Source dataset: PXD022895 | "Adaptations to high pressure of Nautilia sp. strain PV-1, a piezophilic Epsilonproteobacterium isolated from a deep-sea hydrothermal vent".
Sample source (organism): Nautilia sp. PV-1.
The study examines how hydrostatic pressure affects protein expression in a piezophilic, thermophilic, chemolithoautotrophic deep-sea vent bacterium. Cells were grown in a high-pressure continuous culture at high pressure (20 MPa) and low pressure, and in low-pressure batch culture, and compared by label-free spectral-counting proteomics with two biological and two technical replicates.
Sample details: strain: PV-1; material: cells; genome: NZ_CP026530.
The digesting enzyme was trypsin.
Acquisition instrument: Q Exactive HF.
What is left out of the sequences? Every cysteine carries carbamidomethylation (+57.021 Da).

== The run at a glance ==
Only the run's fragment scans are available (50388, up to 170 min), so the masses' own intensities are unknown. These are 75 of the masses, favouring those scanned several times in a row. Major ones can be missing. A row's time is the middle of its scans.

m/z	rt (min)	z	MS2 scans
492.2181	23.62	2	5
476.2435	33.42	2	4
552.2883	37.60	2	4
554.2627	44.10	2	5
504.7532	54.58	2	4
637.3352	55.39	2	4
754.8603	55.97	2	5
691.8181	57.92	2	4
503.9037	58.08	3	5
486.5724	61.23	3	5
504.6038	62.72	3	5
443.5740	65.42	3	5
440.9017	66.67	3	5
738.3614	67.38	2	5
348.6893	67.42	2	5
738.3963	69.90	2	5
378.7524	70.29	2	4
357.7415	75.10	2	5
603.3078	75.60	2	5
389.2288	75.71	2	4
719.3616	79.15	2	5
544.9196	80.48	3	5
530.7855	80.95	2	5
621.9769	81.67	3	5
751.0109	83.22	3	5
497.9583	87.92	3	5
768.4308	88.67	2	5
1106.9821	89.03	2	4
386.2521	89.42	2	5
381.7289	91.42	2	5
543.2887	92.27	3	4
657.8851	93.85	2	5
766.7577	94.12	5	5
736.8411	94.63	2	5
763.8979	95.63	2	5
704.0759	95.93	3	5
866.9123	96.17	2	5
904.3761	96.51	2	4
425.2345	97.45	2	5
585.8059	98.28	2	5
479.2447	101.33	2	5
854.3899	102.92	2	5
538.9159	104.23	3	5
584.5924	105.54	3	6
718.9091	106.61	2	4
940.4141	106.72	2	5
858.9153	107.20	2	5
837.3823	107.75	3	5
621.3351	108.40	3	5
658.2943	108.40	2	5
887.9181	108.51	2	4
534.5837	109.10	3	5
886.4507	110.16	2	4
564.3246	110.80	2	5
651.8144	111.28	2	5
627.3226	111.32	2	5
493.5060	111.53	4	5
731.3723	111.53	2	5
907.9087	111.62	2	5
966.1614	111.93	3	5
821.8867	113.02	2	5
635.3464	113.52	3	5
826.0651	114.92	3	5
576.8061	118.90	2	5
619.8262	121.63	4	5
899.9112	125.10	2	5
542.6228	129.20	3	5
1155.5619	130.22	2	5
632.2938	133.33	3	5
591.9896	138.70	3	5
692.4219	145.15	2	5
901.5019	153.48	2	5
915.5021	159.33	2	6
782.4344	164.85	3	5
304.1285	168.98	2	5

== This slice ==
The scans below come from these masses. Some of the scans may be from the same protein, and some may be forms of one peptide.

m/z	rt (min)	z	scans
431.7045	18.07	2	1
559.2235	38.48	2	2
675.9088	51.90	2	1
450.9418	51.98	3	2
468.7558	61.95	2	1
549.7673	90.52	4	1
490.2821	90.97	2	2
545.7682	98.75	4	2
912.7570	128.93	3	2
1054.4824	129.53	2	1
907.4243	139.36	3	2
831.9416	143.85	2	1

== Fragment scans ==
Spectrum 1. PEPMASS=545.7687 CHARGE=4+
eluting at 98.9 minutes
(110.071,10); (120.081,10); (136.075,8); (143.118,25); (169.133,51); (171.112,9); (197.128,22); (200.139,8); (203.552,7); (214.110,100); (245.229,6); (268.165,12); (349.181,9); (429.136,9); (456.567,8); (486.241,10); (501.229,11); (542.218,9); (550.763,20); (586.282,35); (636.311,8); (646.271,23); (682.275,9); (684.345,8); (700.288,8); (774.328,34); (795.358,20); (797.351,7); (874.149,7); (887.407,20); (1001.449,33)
Match: MCHIASLPVAVNIQCHSSR
Match confidence: 0.99
Labelled peaks: 110.071 (imm H), 143.118 (int(VA-CO)), 169.133 (int(PV-CO)), 171.112 (int(VA)), 197.128 (int(PV)), 268.165 (int(PVA)), 349.181 (y3), 429.136 (b3), 456.567 (y12+++), 486.241 (y4), 501.229 (y8++), 542.218 (b4), 550.763 (y9++), 586.282 (y10++), 646.271 (y5), 682.275 (b6-H2O), 684.345 (y12++), 700.288 (b6), 774.328 (y6), 795.358 (b7-H2O), 887.407 (y7), 1001.449 (y8)

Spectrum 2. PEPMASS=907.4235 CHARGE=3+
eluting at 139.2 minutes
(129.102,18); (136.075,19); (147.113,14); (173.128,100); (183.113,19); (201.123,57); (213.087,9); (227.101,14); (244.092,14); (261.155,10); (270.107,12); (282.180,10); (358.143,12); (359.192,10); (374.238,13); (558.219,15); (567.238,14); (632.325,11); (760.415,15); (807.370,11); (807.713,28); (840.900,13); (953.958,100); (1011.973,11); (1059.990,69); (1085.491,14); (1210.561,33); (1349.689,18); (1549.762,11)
Match: SIGTENPDPEMAEFEAELKEELNK
Match confidence: 0.99
Labelled peaks: 129.102 (y1-H2O), 147.113 (y1), 173.128 (a2), 183.113 (b2-H2O), 201.123 (b2), 213.087 (int(PD)), 227.101 (int(PE)), 244.092 (int(EN)), 261.155 (y2), 358.143 (int(PEM)), 359.192 (b4), 374.238 (y3), 558.219 (int(PEMAE)), 632.325 (y5), 760.415 (y6), 840.900 (y14++), 953.958 (y16++), 1059.990 (y18++), 1349.689 (y11), 1549.762 (y13)

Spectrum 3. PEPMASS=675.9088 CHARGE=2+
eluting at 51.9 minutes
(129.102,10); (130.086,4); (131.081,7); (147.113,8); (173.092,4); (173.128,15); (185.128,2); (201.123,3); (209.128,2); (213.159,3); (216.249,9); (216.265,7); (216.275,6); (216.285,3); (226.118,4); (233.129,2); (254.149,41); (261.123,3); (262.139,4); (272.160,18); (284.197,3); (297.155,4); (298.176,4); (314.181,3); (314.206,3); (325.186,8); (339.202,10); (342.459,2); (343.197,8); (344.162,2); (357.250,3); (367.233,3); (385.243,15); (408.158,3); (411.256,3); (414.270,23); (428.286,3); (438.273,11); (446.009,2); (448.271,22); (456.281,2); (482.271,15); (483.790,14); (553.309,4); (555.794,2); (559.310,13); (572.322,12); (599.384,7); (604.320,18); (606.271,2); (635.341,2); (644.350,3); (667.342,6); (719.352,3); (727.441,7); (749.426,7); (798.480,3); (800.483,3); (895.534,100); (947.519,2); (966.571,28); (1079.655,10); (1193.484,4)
Match: ATVLAPAQGKPGIK
Match confidence: 0.99
Labelled peaks: 129.102 (y1-H2O), 130.086 (y1-NH3), 147.113 (y1), 173.092 (b2), 173.128 (int(TV-CO)), 185.128 (int(LA)), 201.123 (int(TV)), 213.159 (int(VL)), 254.149 (b3-H2O), 272.160 (b3), 284.197 (int(VLA)), 297.155 (int(PAQ)), 314.181 (int(QGK)), 314.206 (int(TVL)), 357.250 (a4), 367.233 (b4-H2O), 385.243 (b4), 414.270 (y4), 428.286 (a5), 438.273 (b5-H2O), 448.271 (y9++), 456.281 (b5), 482.271 (int(PAQGK)), 483.790 (y10++), 599.384 (y6), 727.441 (y7), 798.480 (y8), 895.534 (y9), 966.571 (y10), 1079.655 (y11)

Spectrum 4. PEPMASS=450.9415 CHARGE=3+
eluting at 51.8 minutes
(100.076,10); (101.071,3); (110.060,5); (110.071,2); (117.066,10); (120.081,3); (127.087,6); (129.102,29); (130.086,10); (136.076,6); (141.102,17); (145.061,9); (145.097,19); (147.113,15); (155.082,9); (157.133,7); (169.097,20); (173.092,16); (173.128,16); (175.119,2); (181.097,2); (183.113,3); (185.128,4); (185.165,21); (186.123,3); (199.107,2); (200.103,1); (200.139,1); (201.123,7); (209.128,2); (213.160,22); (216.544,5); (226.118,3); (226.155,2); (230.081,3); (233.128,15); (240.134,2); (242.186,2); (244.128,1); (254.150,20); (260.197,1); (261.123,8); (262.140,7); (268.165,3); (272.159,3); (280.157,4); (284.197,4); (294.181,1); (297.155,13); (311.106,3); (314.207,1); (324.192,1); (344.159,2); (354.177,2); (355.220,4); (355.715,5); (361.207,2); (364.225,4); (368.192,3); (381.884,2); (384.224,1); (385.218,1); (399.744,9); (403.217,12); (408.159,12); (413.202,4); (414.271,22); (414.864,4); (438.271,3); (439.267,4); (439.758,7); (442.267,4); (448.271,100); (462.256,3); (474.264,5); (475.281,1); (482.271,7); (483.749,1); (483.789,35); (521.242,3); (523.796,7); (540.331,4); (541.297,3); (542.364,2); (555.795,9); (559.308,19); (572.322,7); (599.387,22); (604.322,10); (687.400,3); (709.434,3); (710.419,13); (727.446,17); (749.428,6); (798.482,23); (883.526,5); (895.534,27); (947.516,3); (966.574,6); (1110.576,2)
The same neutral mass as scan 3, at another charge and at about the same time. Shared peaks include that scan's y4, y6, y7, y8, y9, y9++, y10 and y10++.
Match: ATVLAPAQGKPGIK
Match confidence: 0.99
Labelled peaks: 101.071 (imm Q), 129.102 (y1-H2O), 130.086 (y1-NH3), 141.102 (int(AP-CO)), 145.097 (a2), 147.113 (y1), 155.082 (b2-H2O), 157.133 (int(LA-CO)), 169.097 (int(AP)), 173.092 (b2), 173.128 (int(TV-CO)), 183.113 (int(TV-H2O)), 185.128 (int(LA)), 185.165 (int(VL-CO)), 186.123 (int(GK)), 200.103 (int(AQ)), 201.123 (int(TV)), 213.160 (int(VL)), 226.155 (int(KP)), 240.134 (int(APA)), 242.186 (y2-H2O), 254.150 (b3-H2O), 260.197 (y2), 268.165 (int(PGI)), 272.159 (b3), 284.197 (int(VLA)), 297.155 (int(PAQ)), 314.207 (int(TVL)), 354.177 (int(PAQG)), 355.715 (y7-NH3++), 364.225 (y7++), 368.192 (int(APAQ)), 385.218 (int(AQGK)), 399.744 (y8++), 414.271 (y4), 438.271 (b5-H2O), 439.758 (y9-NH3++), 448.271 (y9++), 475.281 (y10-NH3++), 482.271 (int(PAQGK)), 483.789 (y10++), 540.331 (y11++), 542.364 (y5), 599.387 (y6), 710.419 (y7-NH3), 727.446 (y7), 798.482 (y8), 895.534 (y9), 966.574 (y10)

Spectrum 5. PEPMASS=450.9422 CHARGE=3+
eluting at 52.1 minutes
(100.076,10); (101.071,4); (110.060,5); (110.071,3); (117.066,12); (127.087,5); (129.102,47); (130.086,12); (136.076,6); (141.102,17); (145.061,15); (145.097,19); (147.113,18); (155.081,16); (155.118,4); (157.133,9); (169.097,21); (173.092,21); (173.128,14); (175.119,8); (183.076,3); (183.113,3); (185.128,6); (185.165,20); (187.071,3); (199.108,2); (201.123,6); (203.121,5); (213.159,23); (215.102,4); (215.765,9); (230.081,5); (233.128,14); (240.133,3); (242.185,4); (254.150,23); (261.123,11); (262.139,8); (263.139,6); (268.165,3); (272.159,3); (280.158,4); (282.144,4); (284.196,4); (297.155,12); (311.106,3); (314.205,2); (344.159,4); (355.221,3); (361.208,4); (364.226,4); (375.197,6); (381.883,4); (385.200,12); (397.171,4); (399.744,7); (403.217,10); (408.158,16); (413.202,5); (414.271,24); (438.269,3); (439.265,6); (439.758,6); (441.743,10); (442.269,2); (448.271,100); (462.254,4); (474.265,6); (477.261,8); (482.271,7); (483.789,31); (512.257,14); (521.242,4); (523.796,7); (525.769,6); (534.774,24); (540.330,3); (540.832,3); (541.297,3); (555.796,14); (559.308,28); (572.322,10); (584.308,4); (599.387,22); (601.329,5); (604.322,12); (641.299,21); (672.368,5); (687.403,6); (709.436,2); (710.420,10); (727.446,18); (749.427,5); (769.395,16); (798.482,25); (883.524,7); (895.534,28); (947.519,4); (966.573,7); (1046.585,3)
Same neutral mass as scan 3, at another charge and at about the same time. The peaks in common include that scan's y4, y6, y7, y8, y9, y9++, y10 and y10++.
Match: ATVLAPAQGKPGIK
Match confidence: 0.99
Labelled peaks: 101.071 (imm Q), 129.102 (y1-H2O), 130.086 (y1-NH3), 145.097 (a2), 147.113 (y1), 155.081 (b2-H2O), 173.092 (b2), 240.133 (int(APA)), 242.185 (y2-H2O), 254.150 (b3-H2O), 268.165 (int(PGI)), 272.159 (b3), 284.196 (int(VLA)), 297.155 (int(PAQ)), 314.205 (int(TVL)), 364.226 (y7++), 399.744 (y8++), 414.271 (y4), 438.269 (b5-H2O), 439.758 (y9-NH3++), 448.271 (y9++), 482.271 (int(PAQGK)), 483.789 (y10++), 540.330 (y11++), 540.832 (y11++ isotope), 599.387 (y6), 710.420 (y7-NH3), 727.446 (y7), 798.482 (y8), 895.534 (y9), 966.573 (y10)

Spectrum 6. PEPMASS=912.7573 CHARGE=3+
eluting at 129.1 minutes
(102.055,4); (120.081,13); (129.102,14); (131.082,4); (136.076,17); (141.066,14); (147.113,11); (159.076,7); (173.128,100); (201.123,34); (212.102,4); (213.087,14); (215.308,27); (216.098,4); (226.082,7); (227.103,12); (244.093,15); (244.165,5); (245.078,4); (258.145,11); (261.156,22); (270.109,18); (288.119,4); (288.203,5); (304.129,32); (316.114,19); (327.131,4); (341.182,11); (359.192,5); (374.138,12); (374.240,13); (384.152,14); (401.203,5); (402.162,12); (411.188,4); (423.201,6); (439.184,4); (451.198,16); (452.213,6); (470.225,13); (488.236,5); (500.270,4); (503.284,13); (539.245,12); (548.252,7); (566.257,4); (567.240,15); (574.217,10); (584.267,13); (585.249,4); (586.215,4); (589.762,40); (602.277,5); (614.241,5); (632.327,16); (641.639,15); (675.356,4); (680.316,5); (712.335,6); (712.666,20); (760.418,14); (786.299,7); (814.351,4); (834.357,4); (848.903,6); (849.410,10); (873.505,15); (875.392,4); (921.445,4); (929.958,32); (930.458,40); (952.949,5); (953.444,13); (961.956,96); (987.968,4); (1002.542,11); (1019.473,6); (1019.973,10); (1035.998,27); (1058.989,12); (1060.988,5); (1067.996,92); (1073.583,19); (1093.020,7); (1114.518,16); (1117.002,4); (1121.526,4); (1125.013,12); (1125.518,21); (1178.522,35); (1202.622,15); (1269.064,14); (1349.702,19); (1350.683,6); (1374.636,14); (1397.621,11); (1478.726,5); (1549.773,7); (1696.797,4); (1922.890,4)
Compared with scan 2, the neutral mass is about 16.00 Da heavier. Shared peaks include that scan's b4, y1, y2, y3, y5, y6, y11 and y13. Shifted by that mass, divided by the ion's charge: that scan's y14++ to 848.903, y16++ to 961.956, y18++ to 1067.996.
Match: SIGTENPDPEM(ox)AEFEAELKEELNK
Match confidence: 0.99
Labelled peaks: 102.055 (imm E), 120.081 (imm F), 129.102 (y1-H2O), 131.082 (y2++), 141.066 (int(GT-H2O)), 147.113 (y1), 159.076 (int(GT)), 173.128 (a2), 201.123 (b2), 212.102 (int(NP)), 213.087 (int(PD)), 216.098 (int(EN-CO)), 226.082 (int(EN-H2O)), 227.103 (int(PE)), 244.093 (int(EN)), 258.145 (b3), 261.156 (y2), 270.109 (int(GTE-H2O)), 288.119 (int(GTE)), 327.131 (int(NPD)), 341.182 (b4-H2O), 359.192 (b4), 374.138 (int(PEM(ox))), 374.240 (y3), 401.203 (int(IGTE)), 402.162 (int(GTEN)), 439.184 (int(PDPE)), 470.225 (b5-H2O), 488.236 (b5), 500.270 (int(ELKE)), 503.284 (y4), 574.217 (int(PEM(ox)AE)), 584.267 (b6-H2O), 585.249 (b6-NH3), 586.215 (int(PDPEM(ox))), 602.277 (b6), 632.327 (y5), 675.356 (y11++), 760.418 (y6), 814.351 (b8), 848.903 (y14++), 849.410 (y14++ isotope), 873.505 (y7), 929.958 (y16-CH4SO++), 930.458 (y16-CH4SO++ isotope), 952.949 (y16-H2O++), 953.444 (y16-NH3++), 961.956 (y16++), 1002.542 (y8), 1019.473 (y17++), 1019.973 (y17++ isotope), 1035.998 (y18-CH4SO++), 1058.989 (y18-H2O++), 1067.996 (y18++), 1073.583 (y9), 1093.020 (y19-CH4SO++), 1125.013 (y19++), 1125.518 (y19++ isotope), 1202.622 (y10), 1349.702 (y11), 1478.726 (y12), 1549.773 (y13), 1696.797 (y14), 1922.890 (y16)

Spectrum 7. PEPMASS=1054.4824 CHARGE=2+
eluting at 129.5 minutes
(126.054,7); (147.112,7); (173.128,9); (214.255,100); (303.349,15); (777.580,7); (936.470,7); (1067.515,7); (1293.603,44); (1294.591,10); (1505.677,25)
Match: SIGTENPDPEMAEFEAELK selected as M+1
Match confidence: 0.90
Labelled peaks: 147.112 (y1), 173.128 (a2), 936.470 (y8), 1067.515 (y9), 1293.603 (y11), 1505.677 (y13)

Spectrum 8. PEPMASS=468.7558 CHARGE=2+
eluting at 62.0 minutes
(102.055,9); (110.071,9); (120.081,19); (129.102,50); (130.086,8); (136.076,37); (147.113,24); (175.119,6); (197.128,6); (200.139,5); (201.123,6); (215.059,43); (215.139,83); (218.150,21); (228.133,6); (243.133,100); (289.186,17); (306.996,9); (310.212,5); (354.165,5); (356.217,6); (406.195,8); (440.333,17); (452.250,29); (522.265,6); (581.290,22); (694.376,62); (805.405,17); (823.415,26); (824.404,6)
Match: IEIEYAAK
Match confidence: 0.99
Labelled peaks: 102.055 (imm E), 129.102 (y1-H2O), 130.086 (y1-NH3), 136.076 (imm Y), 147.113 (y1), 200.139 (y2-H2O), 201.123 (y2-NH3), 215.139 (a2), 218.150 (y2), 243.133 (b2), 289.186 (y3), 356.217 (b3), 406.195 (int(IEY)), 452.250 (y4), 581.290 (y5), 694.376 (y6), 805.405 (y7-H2O), 823.415 (y7)

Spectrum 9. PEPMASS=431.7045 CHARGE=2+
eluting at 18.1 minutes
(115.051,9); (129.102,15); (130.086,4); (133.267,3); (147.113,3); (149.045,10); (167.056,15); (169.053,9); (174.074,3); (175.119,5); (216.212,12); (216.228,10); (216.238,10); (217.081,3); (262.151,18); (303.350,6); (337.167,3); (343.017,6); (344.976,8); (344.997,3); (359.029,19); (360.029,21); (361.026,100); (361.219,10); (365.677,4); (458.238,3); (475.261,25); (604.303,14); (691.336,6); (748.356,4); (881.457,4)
Match: GGGSENVSR
Match confidence: 0.99
Labelled peaks: 115.051 (b2), 175.119 (y1), 262.151 (y2), 337.167 (y6-H2O++), 361.219 (y3), 365.677 (y7-H2O++), 458.238 (y4-NH3), 475.261 (y4), 604.303 (y5), 691.336 (y6), 748.356 (y7)

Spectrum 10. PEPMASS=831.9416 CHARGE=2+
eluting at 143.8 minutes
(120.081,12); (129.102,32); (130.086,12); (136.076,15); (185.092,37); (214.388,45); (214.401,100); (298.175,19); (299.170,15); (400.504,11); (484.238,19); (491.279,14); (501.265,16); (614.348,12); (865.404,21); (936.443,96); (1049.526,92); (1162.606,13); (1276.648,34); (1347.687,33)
Match: TTLANIIASEMGSNLK
Match confidence: 0.90
Labelled peaks: 129.102 (y1-H2O), 130.086 (y1-NH3), 185.092 (b2-H2O), 298.175 (b3-H2O), 299.170 (int(LAN)), 484.238 (b5-NH3), 501.265 (b5), 614.348 (b6), 865.404 (y8), 936.443 (y9), 1049.526 (y10), 1162.606 (y11), 1276.648 (y12), 1347.687 (y13)

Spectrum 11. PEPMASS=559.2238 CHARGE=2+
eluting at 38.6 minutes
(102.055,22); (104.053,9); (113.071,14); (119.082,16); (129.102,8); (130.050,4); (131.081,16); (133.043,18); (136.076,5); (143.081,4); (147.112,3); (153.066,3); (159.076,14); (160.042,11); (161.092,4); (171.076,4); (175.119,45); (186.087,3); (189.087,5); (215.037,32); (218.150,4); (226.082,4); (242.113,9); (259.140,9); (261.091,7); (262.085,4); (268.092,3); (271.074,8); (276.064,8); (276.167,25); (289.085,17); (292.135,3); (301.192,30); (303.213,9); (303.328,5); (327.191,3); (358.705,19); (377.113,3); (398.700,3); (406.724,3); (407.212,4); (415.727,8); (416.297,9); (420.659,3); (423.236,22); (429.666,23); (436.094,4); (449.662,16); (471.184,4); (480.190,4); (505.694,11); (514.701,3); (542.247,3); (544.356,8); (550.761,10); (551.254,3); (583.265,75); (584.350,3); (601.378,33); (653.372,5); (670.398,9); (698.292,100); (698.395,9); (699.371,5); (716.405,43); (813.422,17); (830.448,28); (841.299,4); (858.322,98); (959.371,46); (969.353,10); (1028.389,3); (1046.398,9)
Match: ASTCDCFTR
Match confidence: 0.99
Labelled peaks: 131.081 (a2), 133.043 (imm C(cam)), 159.076 (b2), 161.092 (int(ST-CO)), 171.076 (int(ST-H2O)), 175.119 (y1), 189.087 (int(ST)), 242.113 (b3-H2O), 259.140 (y2-NH3), 262.085 (int(TC)), 276.064 (int(CD)), 276.167 (y2), 292.135 (y4++), 377.113 (int(TCD)), 420.659 (y6-H2O++), 423.236 (y3), 429.666 (y6++), 436.094 (int(CDC)), 471.184 (y7-H2O++), 480.190 (y7++), 514.701 (y8-H2O++), 583.265 (y4), 698.292 (y5), 841.299 (y6-NH3), 858.322 (y6), 959.371 (y7), 1028.389 (y8-H2O), 1046.398 (y8)

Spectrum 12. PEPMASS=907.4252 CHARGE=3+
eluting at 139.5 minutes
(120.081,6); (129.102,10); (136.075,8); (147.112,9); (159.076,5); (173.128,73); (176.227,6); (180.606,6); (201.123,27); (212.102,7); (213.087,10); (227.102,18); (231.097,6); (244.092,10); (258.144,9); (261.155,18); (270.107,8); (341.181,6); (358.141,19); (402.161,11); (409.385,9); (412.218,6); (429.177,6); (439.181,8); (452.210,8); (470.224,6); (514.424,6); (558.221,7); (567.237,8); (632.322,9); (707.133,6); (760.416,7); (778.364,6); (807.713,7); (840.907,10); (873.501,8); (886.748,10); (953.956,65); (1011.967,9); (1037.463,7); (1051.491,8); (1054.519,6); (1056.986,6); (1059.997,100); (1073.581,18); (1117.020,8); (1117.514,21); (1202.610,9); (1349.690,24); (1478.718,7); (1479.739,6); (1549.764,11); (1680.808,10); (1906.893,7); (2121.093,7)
The same precursor as scan 2 and at about the same time. The peaks in common include that scan's y2, y5, y6, y11, y13, y14++, y16++ and y18++.
Match: SIGTENPDPEMAEFEAELKEELNK
Match confidence: 0.99
Labelled peaks: 120.081 (imm F), 129.102 (y1-H2O), 147.112 (y1), 159.076 (int(GT)), 173.128 (a2), 201.123 (b2), 212.102 (int(NP)), 213.087 (int(PD)), 227.102 (int(PE)), 231.097 (int(TE)), 244.092 (int(EN)), 258.144 (b3), 261.155 (y2), 341.181 (b4-H2O), 358.141 (int(PEM)), 402.161 (int(GTEN)), 429.177 (int(PEMA)), 439.181 (int(PDPE)), 470.224 (b5-H2O), 558.221 (int(PEMAE)), 632.322 (y5), 760.416 (y6), 840.907 (y14++), 873.501 (y7), 953.956 (y16++), 1051.491 (y18-NH3++), 1059.997 (y18++), 1073.581 (y9), 1117.020 (y19++), 1349.690 (y11), 1549.764 (y13), 1680.808 (y14), 1906.893 (y16)

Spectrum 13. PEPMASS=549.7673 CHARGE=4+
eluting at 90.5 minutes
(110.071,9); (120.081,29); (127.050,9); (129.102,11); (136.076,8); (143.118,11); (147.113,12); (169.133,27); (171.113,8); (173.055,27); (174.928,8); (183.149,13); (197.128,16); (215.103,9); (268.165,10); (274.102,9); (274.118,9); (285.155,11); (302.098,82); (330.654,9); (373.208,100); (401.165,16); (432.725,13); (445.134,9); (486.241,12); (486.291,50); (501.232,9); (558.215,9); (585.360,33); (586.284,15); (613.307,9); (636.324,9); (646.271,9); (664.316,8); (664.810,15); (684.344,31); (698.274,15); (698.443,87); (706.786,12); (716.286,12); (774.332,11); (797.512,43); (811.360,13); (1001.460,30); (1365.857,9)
Against scan 1, the neutral mass is about 15.99 Da heavier. Recurring here: scan 1's y4, y5, y6, y8, y8++, y10++ and y12++. Moved by the same mass: scan 1's b3 to 445.134, b4 to 558.215, b6 to 716.286.
Match: M(ox)CHIASLPVAVNIQCHSSR
Match confidence: 0.99
Labelled peaks: 110.071 (imm H), 268.165 (int(PVA)), 285.155 (int(AVN)), 445.134 (b3), 486.241 (y4), 501.232 (y8++), 558.215 (b4), 586.284 (y10++), 646.271 (y5), 684.344 (y12++), 698.274 (b6-H2O), 716.286 (b6), 774.332 (y6), 811.360 (b7-H2O), 1001.460 (y8)

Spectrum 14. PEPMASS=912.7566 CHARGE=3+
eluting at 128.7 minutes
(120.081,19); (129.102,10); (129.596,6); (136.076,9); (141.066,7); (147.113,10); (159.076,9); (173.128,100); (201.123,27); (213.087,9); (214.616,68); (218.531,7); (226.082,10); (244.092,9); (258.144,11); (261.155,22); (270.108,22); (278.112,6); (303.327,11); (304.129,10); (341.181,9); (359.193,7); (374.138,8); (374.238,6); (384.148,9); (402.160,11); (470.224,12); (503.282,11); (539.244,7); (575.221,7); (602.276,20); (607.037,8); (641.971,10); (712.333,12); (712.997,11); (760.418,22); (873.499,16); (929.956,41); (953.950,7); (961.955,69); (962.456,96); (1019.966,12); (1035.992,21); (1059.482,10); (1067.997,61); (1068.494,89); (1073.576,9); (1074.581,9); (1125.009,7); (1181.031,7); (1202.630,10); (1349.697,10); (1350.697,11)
Same precursor as scan 6 and at about the same time. Shared peaks include scan 6's y6, y7, y9, y10, y11, y16++, y18++ and y19++.
Match: SIGTENPDPEM(ox)AEFEAELKEELNK
Match confidence: 0.99
Labelled peaks: 120.081 (imm F), 129.102 (y1-H2O), 141.066 (int(GT-H2O)), 147.113 (y1), 159.076 (int(GT)), 173.128 (a2), 201.123 (b2), 213.087 (int(PD)), 226.082 (int(EN-H2O)), 244.092 (int(EN)), 258.144 (b3), 261.155 (y2), 341.181 (b4-H2O), 359.193 (b4), 374.138 (int(PEM(ox))), 374.238 (y3), 402.160 (int(GTEN)), 470.224 (b5-H2O), 503.282 (y4), 602.276 (b6), 760.418 (y6), 873.499 (y7), 929.956 (y16-CH4SO++), 961.955 (y16++), 962.456 (y16++ isotope), 1035.992 (y18-CH4SO++), 1059.482 (y18-NH3++), 1067.997 (y18++), 1068.494 (y18++ isotope), 1073.576 (y9), 1074.581 (y9 isotope), 1125.009 (y19++), 1181.031 (y20-NH3++), 1202.630 (y10), 1349.697 (y11), 1350.697 (y11 isotope)

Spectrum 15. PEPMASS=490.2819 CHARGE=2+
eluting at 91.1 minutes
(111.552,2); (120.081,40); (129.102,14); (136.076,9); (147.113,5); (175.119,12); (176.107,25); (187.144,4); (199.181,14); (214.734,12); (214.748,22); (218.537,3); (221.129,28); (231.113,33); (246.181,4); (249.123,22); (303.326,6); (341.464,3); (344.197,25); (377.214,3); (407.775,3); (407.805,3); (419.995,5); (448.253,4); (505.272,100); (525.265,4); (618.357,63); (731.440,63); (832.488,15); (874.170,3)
Match: FTLIGATTR
Match confidence: 0.99
Labelled peaks: 120.081 (imm F), 175.119 (y1), 221.129 (a2), 231.113 (b2-H2O), 249.123 (b2), 344.197 (b3-H2O), 377.214 (y3), 448.253 (y4), 505.272 (y5), 618.357 (y6), 731.440 (y7), 832.488 (y8)

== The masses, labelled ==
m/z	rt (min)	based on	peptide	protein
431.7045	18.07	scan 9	GGGSENVSR	Fumarate hydratase, alpha subunit (B9L5I8)
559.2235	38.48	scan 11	ASTCDCFTR	Fumarate hydratase, alpha subunit (B9L5I8)
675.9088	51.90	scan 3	ATVLAPAQGKPGIK	Fumarate hydratase, alpha subunit (B9L5I8)
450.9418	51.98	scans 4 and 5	ATVLAPAQGKPGIK	Fumarate hydratase, alpha subunit (B9L5I8)
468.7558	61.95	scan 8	IEIEYAAK	Fumarate hydratase, alpha subunit (B9L5I8)
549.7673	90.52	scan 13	M(ox)CHIASLPVAVNIQCHSSR	Fumarate hydratase, alpha subunit (B9L5I8)
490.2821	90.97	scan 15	FTLIGATTR	ruvB
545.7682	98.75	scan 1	MCHIASLPVAVNIQCHSSR	Fumarate hydratase, alpha subunit (B9L5I8)
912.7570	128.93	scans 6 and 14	SIGTENPDPEM(ox)AEFEAELKEELNK	Fumarate hydratase, alpha subunit (B9L5I8)
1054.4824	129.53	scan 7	SIGTENPDPEMAEFEAELK selected as M+1	Fumarate hydratase, alpha subunit (B9L5I8)
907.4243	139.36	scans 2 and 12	SIGTENPDPEMAEFEAELKEELNK	Fumarate hydratase, alpha subunit (B9L5I8)
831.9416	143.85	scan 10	TTLANIIASEMGSNLK	ruvB

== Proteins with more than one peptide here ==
- Scans 1, 2, 3, 4, 5, 6, 7, 8, 9, 11, 12, 13 and 14: 7 peptides of Fumarate hydratase, alpha subunit (NAMH_1233, B9L5I8, Nautilia profundicola). These scans cover residues 108-116, 141-171, 213-236 and 262-280 of its 286 residues.
- Scans 10 and 15: 2 peptides of Holliday junction branch migration complex subunit RuvB (ruvB, B9L8Y6, Nautilia profundicola). These scans cover residues 65-80 and 151-159 of its 330 residues.